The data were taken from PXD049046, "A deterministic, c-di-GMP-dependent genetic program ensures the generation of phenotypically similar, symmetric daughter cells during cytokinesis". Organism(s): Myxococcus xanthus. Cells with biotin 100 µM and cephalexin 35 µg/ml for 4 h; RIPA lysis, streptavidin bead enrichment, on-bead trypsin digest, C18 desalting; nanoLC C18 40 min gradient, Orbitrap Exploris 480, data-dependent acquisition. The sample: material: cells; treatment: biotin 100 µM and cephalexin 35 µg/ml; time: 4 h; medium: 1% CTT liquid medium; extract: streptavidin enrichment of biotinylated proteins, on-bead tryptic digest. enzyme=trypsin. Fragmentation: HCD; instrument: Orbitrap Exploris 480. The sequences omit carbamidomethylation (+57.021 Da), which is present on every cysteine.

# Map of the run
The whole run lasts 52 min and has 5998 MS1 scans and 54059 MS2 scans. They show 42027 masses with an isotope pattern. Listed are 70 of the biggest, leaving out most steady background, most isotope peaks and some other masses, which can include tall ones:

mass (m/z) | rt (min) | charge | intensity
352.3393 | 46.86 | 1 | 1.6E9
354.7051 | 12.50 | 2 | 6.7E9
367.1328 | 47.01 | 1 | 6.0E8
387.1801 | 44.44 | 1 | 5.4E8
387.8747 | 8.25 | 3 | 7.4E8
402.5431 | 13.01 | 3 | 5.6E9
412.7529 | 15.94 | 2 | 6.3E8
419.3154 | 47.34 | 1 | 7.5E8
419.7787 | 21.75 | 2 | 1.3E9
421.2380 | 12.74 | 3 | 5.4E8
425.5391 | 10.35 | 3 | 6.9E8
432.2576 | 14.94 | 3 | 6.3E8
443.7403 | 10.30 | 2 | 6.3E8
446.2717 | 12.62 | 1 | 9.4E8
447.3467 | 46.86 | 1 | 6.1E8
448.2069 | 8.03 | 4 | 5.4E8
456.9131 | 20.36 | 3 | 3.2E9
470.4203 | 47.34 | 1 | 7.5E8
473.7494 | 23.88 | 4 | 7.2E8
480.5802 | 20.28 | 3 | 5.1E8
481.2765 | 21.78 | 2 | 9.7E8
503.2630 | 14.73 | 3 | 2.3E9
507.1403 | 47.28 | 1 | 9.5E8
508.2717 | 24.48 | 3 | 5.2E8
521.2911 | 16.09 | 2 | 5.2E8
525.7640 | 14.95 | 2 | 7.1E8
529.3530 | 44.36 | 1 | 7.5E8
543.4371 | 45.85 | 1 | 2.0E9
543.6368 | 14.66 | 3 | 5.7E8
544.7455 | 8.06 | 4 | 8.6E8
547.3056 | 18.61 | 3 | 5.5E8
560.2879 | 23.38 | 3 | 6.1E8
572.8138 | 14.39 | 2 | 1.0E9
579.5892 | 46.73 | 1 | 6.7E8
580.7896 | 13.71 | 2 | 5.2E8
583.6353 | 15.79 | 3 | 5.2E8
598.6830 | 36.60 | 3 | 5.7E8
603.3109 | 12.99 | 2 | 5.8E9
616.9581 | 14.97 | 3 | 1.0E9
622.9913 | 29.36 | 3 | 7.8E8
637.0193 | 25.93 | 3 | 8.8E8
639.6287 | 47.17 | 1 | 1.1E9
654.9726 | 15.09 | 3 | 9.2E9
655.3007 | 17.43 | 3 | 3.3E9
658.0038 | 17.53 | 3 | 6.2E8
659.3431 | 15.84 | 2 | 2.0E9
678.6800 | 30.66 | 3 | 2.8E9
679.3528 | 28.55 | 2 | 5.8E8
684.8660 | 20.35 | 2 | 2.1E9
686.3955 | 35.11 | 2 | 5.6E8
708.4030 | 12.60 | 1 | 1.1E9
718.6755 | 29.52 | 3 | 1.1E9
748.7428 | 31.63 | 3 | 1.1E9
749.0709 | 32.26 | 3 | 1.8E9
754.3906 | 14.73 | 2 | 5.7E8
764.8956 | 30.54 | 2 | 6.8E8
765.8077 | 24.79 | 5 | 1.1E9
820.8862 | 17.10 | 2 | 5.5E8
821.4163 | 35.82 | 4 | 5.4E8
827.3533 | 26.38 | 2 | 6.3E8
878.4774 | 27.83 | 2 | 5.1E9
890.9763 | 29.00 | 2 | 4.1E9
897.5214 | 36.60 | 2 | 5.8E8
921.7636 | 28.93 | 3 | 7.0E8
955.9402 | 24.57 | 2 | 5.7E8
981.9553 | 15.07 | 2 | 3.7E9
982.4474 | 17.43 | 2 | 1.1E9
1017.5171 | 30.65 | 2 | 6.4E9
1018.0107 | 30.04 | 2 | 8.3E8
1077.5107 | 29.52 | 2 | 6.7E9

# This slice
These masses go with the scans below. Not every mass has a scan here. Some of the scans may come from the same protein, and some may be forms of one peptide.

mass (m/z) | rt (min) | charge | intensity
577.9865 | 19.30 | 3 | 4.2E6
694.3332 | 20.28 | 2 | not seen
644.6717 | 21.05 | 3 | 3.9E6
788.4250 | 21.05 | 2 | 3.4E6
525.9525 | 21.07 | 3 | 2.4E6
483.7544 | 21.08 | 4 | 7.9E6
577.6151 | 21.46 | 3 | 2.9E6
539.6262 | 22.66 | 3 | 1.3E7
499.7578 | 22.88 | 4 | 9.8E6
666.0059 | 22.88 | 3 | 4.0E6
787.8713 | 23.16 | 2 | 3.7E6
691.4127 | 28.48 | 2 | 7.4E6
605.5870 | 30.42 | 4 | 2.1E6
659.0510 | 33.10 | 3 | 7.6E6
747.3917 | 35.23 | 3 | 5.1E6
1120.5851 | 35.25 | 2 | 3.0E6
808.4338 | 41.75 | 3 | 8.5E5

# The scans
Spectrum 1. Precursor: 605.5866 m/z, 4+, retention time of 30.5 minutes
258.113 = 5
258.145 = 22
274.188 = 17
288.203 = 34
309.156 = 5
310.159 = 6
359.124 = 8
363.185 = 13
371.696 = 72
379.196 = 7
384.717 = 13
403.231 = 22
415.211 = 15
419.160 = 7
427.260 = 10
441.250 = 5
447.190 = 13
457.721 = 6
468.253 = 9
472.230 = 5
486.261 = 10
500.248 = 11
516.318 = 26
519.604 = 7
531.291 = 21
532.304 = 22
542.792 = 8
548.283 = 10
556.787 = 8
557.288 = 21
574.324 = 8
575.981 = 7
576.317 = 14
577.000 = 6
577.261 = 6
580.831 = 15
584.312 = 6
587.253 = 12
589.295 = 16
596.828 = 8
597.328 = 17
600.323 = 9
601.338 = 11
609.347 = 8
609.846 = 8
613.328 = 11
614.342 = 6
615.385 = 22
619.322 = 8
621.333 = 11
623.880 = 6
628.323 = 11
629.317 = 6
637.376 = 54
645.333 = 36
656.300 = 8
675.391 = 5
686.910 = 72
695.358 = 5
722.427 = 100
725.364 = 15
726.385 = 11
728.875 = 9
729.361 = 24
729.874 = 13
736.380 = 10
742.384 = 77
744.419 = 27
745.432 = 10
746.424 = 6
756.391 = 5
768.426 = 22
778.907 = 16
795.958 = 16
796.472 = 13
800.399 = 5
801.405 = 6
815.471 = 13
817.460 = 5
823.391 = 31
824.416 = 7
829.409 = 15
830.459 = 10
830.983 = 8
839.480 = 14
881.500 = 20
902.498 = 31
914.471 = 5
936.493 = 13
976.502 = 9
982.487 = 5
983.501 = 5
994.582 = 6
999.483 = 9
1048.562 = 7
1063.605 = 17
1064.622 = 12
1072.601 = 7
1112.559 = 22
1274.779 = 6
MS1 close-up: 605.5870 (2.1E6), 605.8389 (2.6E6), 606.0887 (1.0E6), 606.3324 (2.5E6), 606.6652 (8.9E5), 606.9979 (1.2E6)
Peptide call: LLSHYRPPVPIVAFSPNQEVR [99%]
Ion assignments: 274.188 -> y2; 363.185 -> y6-17^2; 371.696 -> y6^2; 403.231 -> y3; 415.211 -> y7^2; 531.291 -> y4; 532.304 -> b9^2; 580.831 -> b10^2; 601.338 -> precursor-17^4; 621.333 -> y11-18^2; 637.376 -> b11^2; 645.333 -> y5; 686.910 -> b12^2; 722.427 -> b13^2; 725.364 -> y6-17; 742.384 -> y6; 795.958 -> b14^2; 829.409 -> y7; 839.480 -> b15^2; 1063.605 -> b9
Apparently also in the isolation window: AAETLAADGISAEVIDLR [z=3] - 288.203 -> y2; 516.318 -> y4; 615.385 -> y5; 902.498 -> y8; 1072.601 -> y10

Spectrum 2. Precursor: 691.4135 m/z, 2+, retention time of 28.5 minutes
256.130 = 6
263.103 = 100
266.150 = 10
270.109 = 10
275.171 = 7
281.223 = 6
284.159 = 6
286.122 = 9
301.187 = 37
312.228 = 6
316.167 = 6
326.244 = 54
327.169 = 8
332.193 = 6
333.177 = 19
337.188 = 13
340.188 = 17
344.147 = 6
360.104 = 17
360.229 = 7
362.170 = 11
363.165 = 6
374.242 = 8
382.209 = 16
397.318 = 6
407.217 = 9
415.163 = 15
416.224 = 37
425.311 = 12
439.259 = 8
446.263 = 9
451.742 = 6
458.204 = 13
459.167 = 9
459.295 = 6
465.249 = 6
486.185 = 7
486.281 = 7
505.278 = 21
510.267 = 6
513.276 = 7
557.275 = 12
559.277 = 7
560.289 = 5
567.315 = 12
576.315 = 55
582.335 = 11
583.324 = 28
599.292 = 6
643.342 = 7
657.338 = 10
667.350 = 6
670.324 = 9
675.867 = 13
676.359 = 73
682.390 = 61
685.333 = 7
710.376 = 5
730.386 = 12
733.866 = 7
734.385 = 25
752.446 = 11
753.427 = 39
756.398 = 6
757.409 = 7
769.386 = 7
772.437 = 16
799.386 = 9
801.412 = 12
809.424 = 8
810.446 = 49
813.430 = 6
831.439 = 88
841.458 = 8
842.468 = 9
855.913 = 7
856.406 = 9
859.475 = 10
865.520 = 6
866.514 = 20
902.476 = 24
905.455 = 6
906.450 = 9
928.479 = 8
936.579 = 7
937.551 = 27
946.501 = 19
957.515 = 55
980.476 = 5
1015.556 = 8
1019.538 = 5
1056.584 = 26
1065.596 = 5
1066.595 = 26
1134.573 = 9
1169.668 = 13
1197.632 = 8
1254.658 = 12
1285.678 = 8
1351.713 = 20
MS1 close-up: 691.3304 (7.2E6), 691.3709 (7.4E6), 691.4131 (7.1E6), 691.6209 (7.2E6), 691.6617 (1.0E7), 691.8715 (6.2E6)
Peptide call: IVIVFGAPVGQPGK [99%]
Ion assignments: 284.159 -> y3-17; 301.187 -> y3; 312.228 -> int VIV; 326.244 -> b3; 360.229 -> int IVF; 382.209 -> int PVGQ; 397.318 -> a4; 425.311 -> b4; 459.295 -> int VIVF; 682.390 -> y7; 753.427 -> y8; 810.446 -> y9; 957.515 -> y10; 1056.584 -> y11; 1169.668 -> y12
Apparently also in the isolation window: KYNVAPVSSPIEVQYAIAPGTAMVQK [z=4] - 275.171 -> y2; 374.242 -> y3; 505.278 -> b4; 576.315 -> b5; 734.385 -> y7; 772.437 -> b7; 831.439 -> y8; 902.476 -> y9; 946.501 -> b9; 1015.556 -> y10; 1285.678 -> b12

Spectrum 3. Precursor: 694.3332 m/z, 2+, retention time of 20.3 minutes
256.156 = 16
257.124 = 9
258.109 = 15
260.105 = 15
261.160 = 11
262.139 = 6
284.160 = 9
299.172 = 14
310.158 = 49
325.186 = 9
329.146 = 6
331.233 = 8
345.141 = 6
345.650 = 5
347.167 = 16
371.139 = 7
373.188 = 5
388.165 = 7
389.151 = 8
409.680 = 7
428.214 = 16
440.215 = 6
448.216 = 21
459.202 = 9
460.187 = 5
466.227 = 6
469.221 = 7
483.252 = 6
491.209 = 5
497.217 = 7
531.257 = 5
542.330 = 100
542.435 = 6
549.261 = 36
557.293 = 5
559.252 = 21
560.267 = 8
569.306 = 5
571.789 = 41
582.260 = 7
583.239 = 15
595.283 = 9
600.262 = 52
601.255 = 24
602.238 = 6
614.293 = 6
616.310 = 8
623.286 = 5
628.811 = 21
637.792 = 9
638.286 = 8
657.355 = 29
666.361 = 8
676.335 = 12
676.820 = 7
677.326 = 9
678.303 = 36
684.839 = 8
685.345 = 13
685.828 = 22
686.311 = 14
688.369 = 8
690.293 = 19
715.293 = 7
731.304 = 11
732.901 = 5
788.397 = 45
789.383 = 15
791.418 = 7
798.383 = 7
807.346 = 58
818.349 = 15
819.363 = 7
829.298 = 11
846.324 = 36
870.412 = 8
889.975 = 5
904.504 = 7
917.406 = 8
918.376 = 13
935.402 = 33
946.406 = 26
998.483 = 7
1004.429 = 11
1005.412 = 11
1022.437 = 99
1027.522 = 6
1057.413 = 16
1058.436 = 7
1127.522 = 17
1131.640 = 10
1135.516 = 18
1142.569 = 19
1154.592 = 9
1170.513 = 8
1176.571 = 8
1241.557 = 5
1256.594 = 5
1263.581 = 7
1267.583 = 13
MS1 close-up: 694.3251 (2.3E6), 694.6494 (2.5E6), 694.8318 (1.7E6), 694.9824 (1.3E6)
Peptide call: LFEQDWHAVDK [90%]
Ion assignments: 261.160 -> b2; 262.139 -> y2; 569.306 -> y5; 637.792 -> y10^2; 685.828 -> precursor-17^2; 819.363 -> b6; 870.412 -> y7; 998.483 -> y8; 1127.522 -> y9; 1241.557 -> b10; 1256.594 -> y10-18

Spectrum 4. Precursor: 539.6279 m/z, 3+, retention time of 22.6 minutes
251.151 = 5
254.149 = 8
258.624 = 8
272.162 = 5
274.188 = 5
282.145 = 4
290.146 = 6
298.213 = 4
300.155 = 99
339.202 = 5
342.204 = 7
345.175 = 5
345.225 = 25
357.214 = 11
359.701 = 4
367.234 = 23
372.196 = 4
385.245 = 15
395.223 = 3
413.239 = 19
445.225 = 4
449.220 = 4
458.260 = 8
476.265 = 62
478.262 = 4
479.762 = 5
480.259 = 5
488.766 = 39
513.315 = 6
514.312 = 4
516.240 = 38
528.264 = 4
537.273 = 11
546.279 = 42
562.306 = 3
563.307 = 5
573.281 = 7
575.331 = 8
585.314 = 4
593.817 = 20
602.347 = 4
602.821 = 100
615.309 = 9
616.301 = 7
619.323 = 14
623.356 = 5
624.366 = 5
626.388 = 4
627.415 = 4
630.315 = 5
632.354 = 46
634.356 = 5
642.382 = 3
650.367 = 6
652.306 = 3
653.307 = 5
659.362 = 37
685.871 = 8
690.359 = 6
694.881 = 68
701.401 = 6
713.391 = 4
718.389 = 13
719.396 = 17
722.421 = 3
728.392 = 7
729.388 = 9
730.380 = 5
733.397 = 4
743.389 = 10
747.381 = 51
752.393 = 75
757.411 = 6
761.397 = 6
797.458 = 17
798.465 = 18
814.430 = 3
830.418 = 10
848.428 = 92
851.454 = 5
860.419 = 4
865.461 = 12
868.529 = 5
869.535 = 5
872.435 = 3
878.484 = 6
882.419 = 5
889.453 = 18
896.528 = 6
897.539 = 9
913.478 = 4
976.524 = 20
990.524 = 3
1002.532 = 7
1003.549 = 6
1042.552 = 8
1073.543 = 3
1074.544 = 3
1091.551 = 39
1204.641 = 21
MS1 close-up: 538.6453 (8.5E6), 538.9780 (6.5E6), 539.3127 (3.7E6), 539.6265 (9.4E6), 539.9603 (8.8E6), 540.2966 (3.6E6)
Peptide call: LDAILDKTDGVMVAR [99%]
Ion assignments: 272.162 -> a3; 282.145 -> b3-18; 298.213 -> int AIL; 300.155 -> b3; 342.204 -> int ILD; 345.175 -> int DKT; 345.225 -> y3; 357.214 -> int LDK; 385.245 -> a4; 413.239 -> b4; 458.260 -> int LDKT; 476.265 -> y4; 479.762 -> y9-18^2; 480.259 -> y9-18^2 13C; 488.766 -> y9^2; 537.273 -> y10-18^2; 546.279 -> y10^2; 562.306 -> b11-18^2; 575.331 -> y5; 593.817 -> y11-18^2; 602.821 -> y11^2; 632.354 -> y6; 659.362 -> y12^2; 685.871 -> y13-18^2; 694.881 -> y13^2; 743.389 -> y14-18^2; 747.381 -> y7; 752.393 -> y14^2; 830.418 -> y8-18; 848.428 -> y8; 976.524 -> y9; 1073.543 -> y10-18; 1074.544 -> y10-18 13C; 1091.551 -> y10; 1204.641 -> y11
Apparently also in the isolation window: FRIDASAQLVPEDR [z=3] - 290.146 -> y2; 516.240 -> y4; 615.309 -> y5; 690.359 -> b6; 728.392 -> y6; 761.397 -> b7; 889.453 -> b8; 1002.532 -> b9

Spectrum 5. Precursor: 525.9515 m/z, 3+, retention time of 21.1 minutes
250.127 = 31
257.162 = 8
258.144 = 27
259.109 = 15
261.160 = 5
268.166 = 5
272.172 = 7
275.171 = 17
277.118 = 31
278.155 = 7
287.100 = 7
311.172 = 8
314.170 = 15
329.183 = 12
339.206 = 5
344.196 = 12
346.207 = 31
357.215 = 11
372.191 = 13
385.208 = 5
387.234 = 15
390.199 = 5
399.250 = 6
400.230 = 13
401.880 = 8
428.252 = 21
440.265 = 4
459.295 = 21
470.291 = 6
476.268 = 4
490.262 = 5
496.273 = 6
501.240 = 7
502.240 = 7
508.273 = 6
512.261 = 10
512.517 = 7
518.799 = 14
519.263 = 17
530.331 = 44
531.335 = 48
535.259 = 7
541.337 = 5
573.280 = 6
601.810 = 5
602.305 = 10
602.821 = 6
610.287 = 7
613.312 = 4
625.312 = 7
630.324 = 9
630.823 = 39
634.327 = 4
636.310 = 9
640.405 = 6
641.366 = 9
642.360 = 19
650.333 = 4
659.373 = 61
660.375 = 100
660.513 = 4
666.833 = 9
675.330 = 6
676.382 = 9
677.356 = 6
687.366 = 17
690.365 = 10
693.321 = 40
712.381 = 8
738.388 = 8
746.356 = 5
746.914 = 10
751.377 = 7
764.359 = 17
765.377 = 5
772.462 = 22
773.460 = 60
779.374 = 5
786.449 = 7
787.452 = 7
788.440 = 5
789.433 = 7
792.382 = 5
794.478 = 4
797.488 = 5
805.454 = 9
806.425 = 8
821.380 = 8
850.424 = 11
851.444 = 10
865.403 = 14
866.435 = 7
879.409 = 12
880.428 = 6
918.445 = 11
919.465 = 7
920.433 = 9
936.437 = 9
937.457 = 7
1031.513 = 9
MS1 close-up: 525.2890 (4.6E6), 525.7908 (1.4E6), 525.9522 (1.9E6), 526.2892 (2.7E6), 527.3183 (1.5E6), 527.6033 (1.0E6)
Peptide call: VASAVVIATAGTGAEMK [99%]
Ion assignments: 258.144 -> b3; 278.155 -> y2; 311.172 -> b4-18; 329.183 -> b4; 428.252 -> b5; 535.259 -> y5; 636.310 -> y6; 640.405 -> b7; 693.321 -> y7; 746.356 -> y8-18; 764.359 -> y8; 794.478 -> b9-18; 865.403 -> y9; 918.445 -> y10-18; 936.437 -> y10; 1031.513 -> y11-18
Apparently also in the isolation window: EFIEALAQK [z=2] - 275.171 -> y2; 277.118 -> b2; 346.207 -> y3; 459.295 -> y4; 530.331 -> y5; 659.373 -> y6; 772.462 -> y7

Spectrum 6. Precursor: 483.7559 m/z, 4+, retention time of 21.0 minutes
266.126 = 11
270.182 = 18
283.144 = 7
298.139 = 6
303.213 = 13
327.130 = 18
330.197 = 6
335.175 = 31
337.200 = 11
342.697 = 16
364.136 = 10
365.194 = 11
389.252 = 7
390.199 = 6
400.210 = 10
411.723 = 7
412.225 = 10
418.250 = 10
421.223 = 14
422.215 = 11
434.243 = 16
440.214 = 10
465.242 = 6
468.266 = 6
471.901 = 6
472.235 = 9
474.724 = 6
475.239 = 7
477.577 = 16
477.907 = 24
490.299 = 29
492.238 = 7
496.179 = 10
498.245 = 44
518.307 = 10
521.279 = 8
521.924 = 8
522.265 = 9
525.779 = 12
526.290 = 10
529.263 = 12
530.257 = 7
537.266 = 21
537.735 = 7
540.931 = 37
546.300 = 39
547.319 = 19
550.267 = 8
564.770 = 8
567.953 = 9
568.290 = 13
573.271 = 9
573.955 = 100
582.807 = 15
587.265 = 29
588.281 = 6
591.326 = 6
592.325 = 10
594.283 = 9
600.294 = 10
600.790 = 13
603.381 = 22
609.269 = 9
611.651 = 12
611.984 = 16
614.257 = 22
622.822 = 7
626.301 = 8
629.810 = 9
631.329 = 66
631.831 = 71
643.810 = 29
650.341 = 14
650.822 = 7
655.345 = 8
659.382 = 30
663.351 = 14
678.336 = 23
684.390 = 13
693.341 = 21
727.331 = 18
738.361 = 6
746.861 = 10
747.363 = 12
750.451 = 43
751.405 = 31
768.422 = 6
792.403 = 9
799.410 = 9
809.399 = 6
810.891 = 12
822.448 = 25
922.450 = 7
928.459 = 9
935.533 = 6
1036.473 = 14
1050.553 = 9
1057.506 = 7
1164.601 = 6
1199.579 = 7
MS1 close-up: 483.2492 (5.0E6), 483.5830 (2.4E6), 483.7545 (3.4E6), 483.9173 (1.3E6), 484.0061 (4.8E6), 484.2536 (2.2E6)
Peptide call: VIVGAHGVAAEEDHLVMGK [99%]
Ion assignments: 266.126 -> int GAH; 270.182 -> int IVG; 335.175 -> y3; 342.697 -> y6^2; 365.194 -> int VGAH; 400.210 -> y7^2; 434.243 -> y4; 498.245 -> y14^3; 521.924 -> y15^3; 529.263 -> y9^2; 540.931 -> y16^3; 547.319 -> y5; 564.770 -> y10^2; 573.955 -> y17^3; 600.294 -> y11^2; 600.790 -> y11^2 13C; 611.651 -> y18^3; 611.984 -> y18^3 13C; 678.336 -> y13^2; 684.390 -> y6; 693.341 -> b14^2; 738.361 -> y14-17^2; 746.861 -> y14^2; 747.363 -> y14^2 13C; 799.410 -> y7; 810.891 -> y16^2; 928.459 -> y8; 1057.506 -> y9; 1199.579 -> y11
Apparently also in the isolation window: WPNDLYLQDRK [z=3] - 303.213 -> y2; 546.300 -> y4; 659.382 -> y5; 822.448 -> y6; 935.533 -> y7; 1050.553 -> y8; 1164.601 -> y9

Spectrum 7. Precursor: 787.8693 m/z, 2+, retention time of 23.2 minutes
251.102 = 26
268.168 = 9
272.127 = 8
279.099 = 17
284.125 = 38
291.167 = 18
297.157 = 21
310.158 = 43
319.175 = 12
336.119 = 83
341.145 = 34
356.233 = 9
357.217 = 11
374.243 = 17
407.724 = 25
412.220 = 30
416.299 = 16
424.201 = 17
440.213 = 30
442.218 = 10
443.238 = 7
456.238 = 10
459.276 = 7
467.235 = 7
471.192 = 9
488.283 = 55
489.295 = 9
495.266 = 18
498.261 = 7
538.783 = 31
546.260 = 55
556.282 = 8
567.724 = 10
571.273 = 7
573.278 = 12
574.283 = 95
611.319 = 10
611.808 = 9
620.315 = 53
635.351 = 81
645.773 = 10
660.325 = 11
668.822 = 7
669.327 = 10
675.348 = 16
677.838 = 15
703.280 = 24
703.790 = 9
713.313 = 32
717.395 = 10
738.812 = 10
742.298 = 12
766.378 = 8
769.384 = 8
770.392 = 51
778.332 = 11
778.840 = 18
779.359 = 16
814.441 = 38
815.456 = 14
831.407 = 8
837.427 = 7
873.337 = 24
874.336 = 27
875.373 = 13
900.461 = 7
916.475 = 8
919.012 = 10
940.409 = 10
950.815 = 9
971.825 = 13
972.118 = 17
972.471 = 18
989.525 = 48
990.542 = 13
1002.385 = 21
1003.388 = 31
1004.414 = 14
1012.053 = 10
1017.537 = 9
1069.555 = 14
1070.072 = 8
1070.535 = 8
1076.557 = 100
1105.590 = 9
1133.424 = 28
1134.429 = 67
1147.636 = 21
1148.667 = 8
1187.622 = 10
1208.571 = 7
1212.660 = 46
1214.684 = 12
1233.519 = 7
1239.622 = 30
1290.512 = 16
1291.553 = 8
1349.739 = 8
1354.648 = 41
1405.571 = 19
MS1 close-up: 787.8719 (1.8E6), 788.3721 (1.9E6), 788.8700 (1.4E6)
Peptide call: GYDYSK[+226.0776]FNQVK [90%]
Ion assignments: 336.119 -> b3; 357.217 -> y3-17; 374.243 -> y3; 488.283 -> y4; 495.266 -> y6^2; 538.783 -> y7^2; 620.315 -> y8^2; 635.351 -> y5; 668.822 -> y9-18^2; 669.327 -> y9-18^2 13C; 779.359 -> precursor-17^2; 989.525 -> y6; 1076.557 -> y7; 1239.622 -> y8; 1354.648 -> y9

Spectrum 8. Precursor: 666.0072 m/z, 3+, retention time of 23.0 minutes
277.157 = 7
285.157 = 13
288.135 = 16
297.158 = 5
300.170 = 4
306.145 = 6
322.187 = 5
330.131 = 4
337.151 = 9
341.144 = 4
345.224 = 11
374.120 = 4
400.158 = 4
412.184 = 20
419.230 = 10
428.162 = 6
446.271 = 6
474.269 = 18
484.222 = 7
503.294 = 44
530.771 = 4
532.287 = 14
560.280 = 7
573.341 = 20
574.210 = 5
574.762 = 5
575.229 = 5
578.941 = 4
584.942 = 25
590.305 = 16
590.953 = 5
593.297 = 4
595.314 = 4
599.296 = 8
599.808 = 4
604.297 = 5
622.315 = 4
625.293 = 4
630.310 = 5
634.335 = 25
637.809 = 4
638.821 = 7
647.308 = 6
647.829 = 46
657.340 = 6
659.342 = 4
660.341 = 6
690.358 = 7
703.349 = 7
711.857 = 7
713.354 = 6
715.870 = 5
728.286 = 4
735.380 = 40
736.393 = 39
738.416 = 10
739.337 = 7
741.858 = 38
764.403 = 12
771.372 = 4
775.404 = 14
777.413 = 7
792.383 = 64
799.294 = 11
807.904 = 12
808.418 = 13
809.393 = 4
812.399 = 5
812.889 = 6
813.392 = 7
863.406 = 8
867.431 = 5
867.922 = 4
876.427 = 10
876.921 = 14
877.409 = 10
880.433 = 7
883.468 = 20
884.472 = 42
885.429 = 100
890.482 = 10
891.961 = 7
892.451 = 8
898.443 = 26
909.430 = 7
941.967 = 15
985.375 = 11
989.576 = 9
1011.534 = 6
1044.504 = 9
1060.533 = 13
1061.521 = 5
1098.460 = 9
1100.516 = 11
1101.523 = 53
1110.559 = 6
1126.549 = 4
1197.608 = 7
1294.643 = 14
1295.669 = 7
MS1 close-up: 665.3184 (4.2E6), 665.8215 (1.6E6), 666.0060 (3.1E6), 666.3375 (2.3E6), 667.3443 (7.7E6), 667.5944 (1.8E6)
Peptide call: ILWTGMPHGLDKDQTQR [99%]
Ion assignments: 530.771 -> y9^2; 532.287 -> y4; 590.305 -> y10-18^2; 599.296 -> y10^2; 638.821 -> y11-18^2; 647.308 -> y5; 647.829 -> y11^2; 660.341 -> precursor-17^3; 713.354 -> y12^2; 741.858 -> y13^2; 775.404 -> y6; 792.383 -> y14^2; 876.427 -> y15-18^2; 876.921 -> y15-17^2; 885.429 -> y15^2; 941.967 -> y16^2; 1060.533 -> y9; 1197.608 -> y10; 1294.643 -> y11
Apparently also in the isolation window: EVGCFYVEVAR [z=2] - 345.224 -> y3; 474.269 -> y4; 736.393 -> y6; 883.468 -> y7; 1100.516 -> y9

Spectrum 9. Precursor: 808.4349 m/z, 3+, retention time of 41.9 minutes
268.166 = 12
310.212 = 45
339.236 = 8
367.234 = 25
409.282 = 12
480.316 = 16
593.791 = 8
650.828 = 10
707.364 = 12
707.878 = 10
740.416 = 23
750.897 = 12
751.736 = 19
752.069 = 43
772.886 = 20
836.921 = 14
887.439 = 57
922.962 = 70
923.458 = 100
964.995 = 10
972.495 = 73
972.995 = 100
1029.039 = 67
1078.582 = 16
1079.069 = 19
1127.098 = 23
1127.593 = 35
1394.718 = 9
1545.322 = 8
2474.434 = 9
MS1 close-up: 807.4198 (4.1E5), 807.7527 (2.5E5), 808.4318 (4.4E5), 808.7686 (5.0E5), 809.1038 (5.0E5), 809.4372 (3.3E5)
Peptide call: GLPVIVATQMLNSMIDNPRPTR [99%]
Ion assignments: 268.166 -> b3; 310.212 -> int LPV; 367.234 -> b4; 409.282 -> int PVIV; 480.316 -> b5; 650.828 -> y11^2; 707.364 -> y12^2; 740.416 -> y6; 751.736 -> y20^3; 752.069 -> y20^3 13C; 772.886 -> y13^2; 836.921 -> y14^2; 887.439 -> y15^2; 922.962 -> y16^2; 923.458 -> y16^2 13C; 972.495 -> y17^2; 972.995 -> y17^2 13C; 1029.039 -> y18^2; 1078.582 -> y19^2; 1127.098 -> y20^2; 1127.593 -> y20^2 13C

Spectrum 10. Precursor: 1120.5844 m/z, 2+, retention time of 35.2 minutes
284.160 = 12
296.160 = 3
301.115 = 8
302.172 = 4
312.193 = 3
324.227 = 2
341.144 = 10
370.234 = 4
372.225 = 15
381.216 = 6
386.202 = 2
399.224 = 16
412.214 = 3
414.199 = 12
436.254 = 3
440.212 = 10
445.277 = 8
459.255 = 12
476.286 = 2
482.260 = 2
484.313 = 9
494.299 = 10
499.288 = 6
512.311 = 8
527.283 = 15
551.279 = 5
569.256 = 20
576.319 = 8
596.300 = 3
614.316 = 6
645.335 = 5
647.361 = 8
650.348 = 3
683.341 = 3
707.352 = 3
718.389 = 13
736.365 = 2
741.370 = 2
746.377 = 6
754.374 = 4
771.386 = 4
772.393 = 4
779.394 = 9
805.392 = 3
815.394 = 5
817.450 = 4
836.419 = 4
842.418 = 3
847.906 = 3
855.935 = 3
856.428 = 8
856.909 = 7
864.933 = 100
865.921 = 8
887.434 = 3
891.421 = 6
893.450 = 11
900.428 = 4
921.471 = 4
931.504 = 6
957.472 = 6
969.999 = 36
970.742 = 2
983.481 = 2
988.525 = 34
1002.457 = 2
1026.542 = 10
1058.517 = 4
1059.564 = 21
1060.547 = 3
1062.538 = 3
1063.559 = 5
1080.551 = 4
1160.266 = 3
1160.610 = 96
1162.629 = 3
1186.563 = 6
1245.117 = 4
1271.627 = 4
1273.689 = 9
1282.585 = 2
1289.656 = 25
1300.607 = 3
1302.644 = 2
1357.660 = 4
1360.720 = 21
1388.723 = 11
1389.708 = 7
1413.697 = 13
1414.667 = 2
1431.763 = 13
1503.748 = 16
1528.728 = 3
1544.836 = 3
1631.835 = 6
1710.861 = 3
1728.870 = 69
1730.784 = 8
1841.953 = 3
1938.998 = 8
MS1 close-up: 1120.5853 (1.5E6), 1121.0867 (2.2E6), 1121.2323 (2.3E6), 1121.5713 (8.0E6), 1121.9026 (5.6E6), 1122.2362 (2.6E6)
Peptide call: TSLPLPQDVEPGIFTWSPQK [99%]
Ion assignments: 284.160 -> b3-18; 302.172 -> b3; 324.227 -> int LPL; 341.144 -> int PQD; 372.225 -> y3; 381.216 -> b4-18; 399.224 -> b4; 436.254 -> int PLPQ; 440.212 -> int PQDV; 459.255 -> y4; 484.313 -> a5; 494.299 -> b5-18; 512.311 -> b5; 551.279 -> int PLPQD; 569.256 -> int PQDVE; 645.335 -> y5; 650.348 -> int PLPQDV; 746.377 -> y6; 855.935 -> y15-18^2; 856.428 -> y15-17^2; 864.933 -> y15^2; 893.450 -> y7; 921.471 -> y16^2; 969.999 -> y17^2; 988.525 -> y8-18; 1026.542 -> y18^2; 1062.538 -> b10-18; 1063.559 -> y9; 1080.551 -> b10; 1160.610 -> y10; 1271.627 -> y11-18; 1289.656 -> y11; 1388.723 -> y12; 1503.748 -> y13; 1710.861 -> y15-18; 1728.870 -> y15; 1841.953 -> y16; 1938.998 -> y17

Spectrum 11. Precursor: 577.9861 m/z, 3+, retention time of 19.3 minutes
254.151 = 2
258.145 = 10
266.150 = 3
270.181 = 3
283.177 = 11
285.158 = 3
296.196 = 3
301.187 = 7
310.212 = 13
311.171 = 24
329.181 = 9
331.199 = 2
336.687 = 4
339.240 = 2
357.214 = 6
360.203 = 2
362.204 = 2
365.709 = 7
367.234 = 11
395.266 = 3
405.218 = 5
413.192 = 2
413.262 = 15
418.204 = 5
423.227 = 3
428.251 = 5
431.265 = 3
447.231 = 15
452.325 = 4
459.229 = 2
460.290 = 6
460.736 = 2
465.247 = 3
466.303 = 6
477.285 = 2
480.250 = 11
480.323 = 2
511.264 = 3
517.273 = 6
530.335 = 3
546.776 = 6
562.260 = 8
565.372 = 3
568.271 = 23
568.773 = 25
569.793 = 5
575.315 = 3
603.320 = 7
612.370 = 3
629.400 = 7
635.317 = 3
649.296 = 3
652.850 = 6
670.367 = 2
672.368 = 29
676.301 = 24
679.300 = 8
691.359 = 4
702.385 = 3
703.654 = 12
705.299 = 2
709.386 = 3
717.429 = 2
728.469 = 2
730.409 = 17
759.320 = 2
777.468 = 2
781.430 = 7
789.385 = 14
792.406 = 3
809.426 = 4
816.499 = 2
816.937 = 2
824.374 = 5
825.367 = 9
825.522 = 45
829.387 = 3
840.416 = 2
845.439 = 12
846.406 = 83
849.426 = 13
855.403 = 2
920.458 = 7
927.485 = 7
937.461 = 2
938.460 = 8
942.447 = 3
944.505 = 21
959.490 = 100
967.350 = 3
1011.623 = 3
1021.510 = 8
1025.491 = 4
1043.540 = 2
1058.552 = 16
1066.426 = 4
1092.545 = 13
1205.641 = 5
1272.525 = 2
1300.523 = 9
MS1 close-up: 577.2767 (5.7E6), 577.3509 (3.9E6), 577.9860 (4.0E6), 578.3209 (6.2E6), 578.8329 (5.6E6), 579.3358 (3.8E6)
Against scan 5, this peptide measures about 156.10 Da heavier. The peaks in common include scan 5's b3, b4 and b5. Shifted by that mass: scan 5's y5 to 691.359 (y6 here), y6 to 792.406 (y7 here), y7 to 849.426 (y8 here), y8 to 920.458 (y9 here), y9 to 1021.510 (y10 here).
Peptide call: VASAVVIATAGTGAEMKR [99%]
Ion assignments: 258.145 -> b3; 301.187 -> a4; 311.171 -> b4-18; 329.181 -> b4; 428.251 -> b5; 460.736 -> y9^2; 511.264 -> y10^2; 546.776 -> y11^2; 603.320 -> y12^2; 652.850 -> y13^2; 691.359 -> y6; 702.385 -> y14^2; 781.430 -> y16^2; 792.406 -> y7; 816.937 -> y17^2; 849.426 -> y8; 920.458 -> y9; 1021.510 -> y10; 1092.545 -> y11; 1205.641 -> y12
Apparently also in the isolation window: AASVPVVVAVNK [z=2] - 431.265 -> y4; 629.400 -> y6; 728.469 -> y7; 825.522 -> y8; 1011.623 -> y10

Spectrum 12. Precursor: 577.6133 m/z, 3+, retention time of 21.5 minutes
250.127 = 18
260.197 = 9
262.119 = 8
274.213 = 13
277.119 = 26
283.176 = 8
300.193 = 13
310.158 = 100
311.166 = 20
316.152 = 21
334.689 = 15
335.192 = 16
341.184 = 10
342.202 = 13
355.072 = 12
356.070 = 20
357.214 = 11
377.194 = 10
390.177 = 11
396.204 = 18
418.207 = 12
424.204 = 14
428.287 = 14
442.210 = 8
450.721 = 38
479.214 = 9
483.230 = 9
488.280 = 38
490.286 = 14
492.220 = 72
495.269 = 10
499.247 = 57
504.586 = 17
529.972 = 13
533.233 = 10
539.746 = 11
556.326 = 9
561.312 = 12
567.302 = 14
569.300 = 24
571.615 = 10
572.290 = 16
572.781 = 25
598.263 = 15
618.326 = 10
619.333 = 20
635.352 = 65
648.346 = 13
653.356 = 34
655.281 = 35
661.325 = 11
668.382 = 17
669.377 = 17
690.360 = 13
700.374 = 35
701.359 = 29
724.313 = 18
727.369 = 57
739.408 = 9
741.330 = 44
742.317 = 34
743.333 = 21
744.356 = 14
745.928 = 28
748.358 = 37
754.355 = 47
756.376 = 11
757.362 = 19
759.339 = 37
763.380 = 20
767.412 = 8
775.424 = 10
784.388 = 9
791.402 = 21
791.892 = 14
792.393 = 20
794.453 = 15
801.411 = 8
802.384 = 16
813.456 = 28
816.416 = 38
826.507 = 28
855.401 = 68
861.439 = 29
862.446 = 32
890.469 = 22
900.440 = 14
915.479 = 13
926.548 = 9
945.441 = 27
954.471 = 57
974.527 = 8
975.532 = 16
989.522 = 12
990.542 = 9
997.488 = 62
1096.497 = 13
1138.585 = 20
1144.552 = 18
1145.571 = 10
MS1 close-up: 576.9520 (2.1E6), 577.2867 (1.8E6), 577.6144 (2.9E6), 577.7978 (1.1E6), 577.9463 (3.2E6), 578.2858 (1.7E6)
Relative to scan 7, the neutral mass is about 156.09 Da heavier. The peaks in common include scan 7's y4, y5, y6 and y6^2. Shifted by that mass: that scan's b3 to 492.220 (b4 here).
Peptide call: RGYDYSK[+226.0776]FNQVK [90%]
Ion assignments: 357.214 -> y3-17; 377.194 -> b3; 488.280 -> y4; 492.220 -> b4; 495.269 -> y6^2; 539.746 -> b7-18^2; 571.615 -> precursor-18^3; 618.326 -> y5-17; 635.352 -> y5; 655.281 -> b5; 724.313 -> b6-18; 742.317 -> b6; 743.333 -> b10^2; 989.522 -> y6; 1096.497 -> b7

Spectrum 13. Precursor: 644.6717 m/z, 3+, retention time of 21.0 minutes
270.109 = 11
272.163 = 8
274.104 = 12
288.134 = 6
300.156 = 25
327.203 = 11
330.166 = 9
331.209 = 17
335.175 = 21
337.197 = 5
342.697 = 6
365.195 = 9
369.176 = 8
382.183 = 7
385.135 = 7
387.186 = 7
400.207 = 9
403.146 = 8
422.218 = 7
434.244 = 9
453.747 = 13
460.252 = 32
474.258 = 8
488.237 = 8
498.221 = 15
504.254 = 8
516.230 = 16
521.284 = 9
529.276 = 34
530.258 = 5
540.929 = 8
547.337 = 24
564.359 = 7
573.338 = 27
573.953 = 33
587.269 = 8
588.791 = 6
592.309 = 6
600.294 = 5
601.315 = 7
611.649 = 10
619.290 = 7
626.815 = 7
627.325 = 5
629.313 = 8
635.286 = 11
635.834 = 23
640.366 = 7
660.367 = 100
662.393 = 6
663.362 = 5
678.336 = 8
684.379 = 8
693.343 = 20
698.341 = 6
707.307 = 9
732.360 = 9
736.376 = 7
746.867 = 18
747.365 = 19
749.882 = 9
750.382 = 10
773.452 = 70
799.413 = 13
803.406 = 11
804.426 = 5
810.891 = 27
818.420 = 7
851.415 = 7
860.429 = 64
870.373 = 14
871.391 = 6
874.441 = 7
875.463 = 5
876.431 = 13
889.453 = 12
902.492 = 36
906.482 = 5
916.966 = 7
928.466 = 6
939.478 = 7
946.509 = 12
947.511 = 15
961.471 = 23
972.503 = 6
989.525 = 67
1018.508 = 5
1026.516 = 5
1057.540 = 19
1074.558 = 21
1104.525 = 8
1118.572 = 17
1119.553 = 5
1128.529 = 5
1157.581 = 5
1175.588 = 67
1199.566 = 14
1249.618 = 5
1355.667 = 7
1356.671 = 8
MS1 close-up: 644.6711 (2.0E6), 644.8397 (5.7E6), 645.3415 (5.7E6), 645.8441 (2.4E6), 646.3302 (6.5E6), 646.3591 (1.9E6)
Same neutral mass as scan 6, in a different charge state and at about the same time. The peaks in common include scan 6's y11, y11^2, y13^2, y14^2, y16^2, y16^3, y17^3 and y18^3.
Peptide call: VIVGAHGVAAEEDHLVMGK [99%]
Ion assignments: 335.175 -> y3; 342.697 -> y6^2; 365.195 -> int VGAH; 400.207 -> y7^2; 434.244 -> y4; 540.929 -> y16^3; 547.337 -> y5; 573.953 -> y17^3; 600.294 -> y11^2; 611.649 -> y18^3; 678.336 -> y13^2; 684.379 -> y6; 693.343 -> b14^2; 746.867 -> y14^2; 747.365 -> y14^2 13C; 749.882 -> b15^2; 750.382 -> b15^2 13C; 799.413 -> y7; 810.891 -> y16^2; 851.415 -> y17-18^2; 860.429 -> y17^2; 916.966 -> y18^2; 928.466 -> y8; 1128.529 -> y10; 1199.566 -> y11; 1355.667 -> y13; 1356.671 -> y13 13C
Apparently also in the isolation window: IGESELSIEVGR [z=2] - 300.156 -> b3; 331.209 -> y3; 387.186 -> b4; 460.252 -> y4; 516.230 -> b5; 573.338 -> y5; 629.313 -> b6; 660.367 -> y6; 773.452 -> y7; 902.492 -> y8; 989.525 -> y9; 1057.540 -> b10; 1118.572 -> y10; 1175.588 -> y11

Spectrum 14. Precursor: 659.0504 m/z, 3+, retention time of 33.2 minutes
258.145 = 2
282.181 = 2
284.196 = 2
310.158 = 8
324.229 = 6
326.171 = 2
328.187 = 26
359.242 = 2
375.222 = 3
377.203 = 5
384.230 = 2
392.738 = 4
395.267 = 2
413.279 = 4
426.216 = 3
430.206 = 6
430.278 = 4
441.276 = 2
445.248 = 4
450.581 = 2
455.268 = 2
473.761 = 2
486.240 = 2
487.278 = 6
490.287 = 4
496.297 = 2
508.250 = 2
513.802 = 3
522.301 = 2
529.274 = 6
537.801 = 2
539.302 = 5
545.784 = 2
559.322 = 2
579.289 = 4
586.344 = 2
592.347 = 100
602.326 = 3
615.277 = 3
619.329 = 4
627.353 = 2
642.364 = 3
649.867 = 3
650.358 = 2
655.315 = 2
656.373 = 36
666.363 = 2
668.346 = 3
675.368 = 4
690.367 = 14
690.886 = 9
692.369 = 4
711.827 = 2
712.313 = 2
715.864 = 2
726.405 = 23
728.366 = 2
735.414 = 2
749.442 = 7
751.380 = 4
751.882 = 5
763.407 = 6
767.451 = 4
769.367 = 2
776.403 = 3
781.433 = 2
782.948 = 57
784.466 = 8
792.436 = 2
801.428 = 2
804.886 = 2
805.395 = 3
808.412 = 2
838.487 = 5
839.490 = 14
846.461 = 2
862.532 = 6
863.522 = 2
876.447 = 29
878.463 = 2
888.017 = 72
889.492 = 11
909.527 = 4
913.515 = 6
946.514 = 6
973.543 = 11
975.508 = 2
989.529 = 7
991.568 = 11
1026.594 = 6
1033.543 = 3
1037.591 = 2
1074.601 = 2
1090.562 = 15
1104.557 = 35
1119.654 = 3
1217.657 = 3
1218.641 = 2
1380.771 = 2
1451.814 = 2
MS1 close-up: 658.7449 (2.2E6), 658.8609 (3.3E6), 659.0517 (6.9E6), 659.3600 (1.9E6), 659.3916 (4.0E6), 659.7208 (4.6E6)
Peptide call: TVPIIAK[+226.0776]LEKPEAIAR [90%]
Ion assignments: 324.229 -> int PII; 359.242 -> y3; 392.738 -> y7^2; 395.267 -> int PIIA; 430.278 -> y4; 513.802 -> y9^2; 539.302 -> int IAK[+226.0776]; 559.322 -> y5; 592.347 -> y14^3; 656.373 -> y6; 668.346 -> int AK[+226.0776]LE; 690.886 -> y10^2; 726.405 -> y11^2; 749.442 -> int PIIAK[+226.0776]; 782.948 -> y12^2; 784.466 -> y7; 839.490 -> y13^2; 888.017 -> y14^2; 913.515 -> y8; 1026.594 -> y9; 1380.771 -> y10; 1451.814 -> y11

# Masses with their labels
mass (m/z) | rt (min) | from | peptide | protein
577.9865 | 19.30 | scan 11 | VASAVVIATAGTGAEMKR | Lipoprotein (Q1D8U6)
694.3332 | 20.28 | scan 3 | LFEQDWHAVDK | Uncharacterized protein (Q1CZF4)
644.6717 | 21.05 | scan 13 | VIVGAHGVAAEEDHLVMGK | Uncharacterized protein (Q1CZF4)
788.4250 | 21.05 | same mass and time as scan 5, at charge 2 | VASAVVIATAGTGAEMK | Lipoprotein (Q1D8U6)
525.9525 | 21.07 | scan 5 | VASAVVIATAGTGAEMK | Lipoprotein (Q1D8U6)
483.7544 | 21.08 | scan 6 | VIVGAHGVAAEEDHLVMGK | Uncharacterized protein (Q1CZF4)
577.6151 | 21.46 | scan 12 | RGYDYSK[+226.0776]FNQVK | DUF507 domain-containing protein (Q1D920)
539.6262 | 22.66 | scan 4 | LDAILDKTDGVMVAR | pyk
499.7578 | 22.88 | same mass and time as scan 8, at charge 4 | ILWTGMPHGLDKDQTQR | Lipoprotein (Q1D8U6)
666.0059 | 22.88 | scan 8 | ILWTGMPHGLDKDQTQR | Lipoprotein (Q1D8U6)
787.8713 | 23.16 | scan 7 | GYDYSK[+226.0776]FNQVK | DUF507 domain-containing protein (Q1D920)
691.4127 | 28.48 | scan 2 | IVIVFGAPVGQPGK | pyk
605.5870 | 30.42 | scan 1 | LLSHYRPPVPIVAFSPNQEVR | pyk
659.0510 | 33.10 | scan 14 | TVPIIAK[+226.0776]LEKPEAIAR | pyk
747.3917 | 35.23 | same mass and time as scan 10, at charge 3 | TSLPLPQDVEPGIFTWSPQK | Lipoprotein (Q1D8U6)
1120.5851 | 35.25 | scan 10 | TSLPLPQDVEPGIFTWSPQK | Lipoprotein (Q1D8U6)
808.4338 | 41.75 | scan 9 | GLPVIVATQMLNSMIDNPRPTR | pyk

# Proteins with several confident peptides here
- Scans 1, 2, 4, 9 and 14: 5 peptides of Pyruvate kinase (pyk, Q1CYU9). These scans cover residues 213-243, 270-291, 390-410 and 453-466 of its 477 residues.
- Scans 3, 6 and 13: 2 peptides of Uncharacterized protein (MXAN_6084, Q1CZF4). These scans cover residues 12-30 and 84-94 of its 155 residues.
- Scans 5, 8, 10 and 11: 4 peptides of Lipoprotein (MXAN_2710, Q1D8U6). These scans cover residues 119-136, 235-254 and 390-406 of its 531 residues.
- Scans 7 and 12: 2 peptides of DUF507 domain-containing protein (MXAN_2634, Q1D920). These scans cover residues 64-75 of its 172 residues.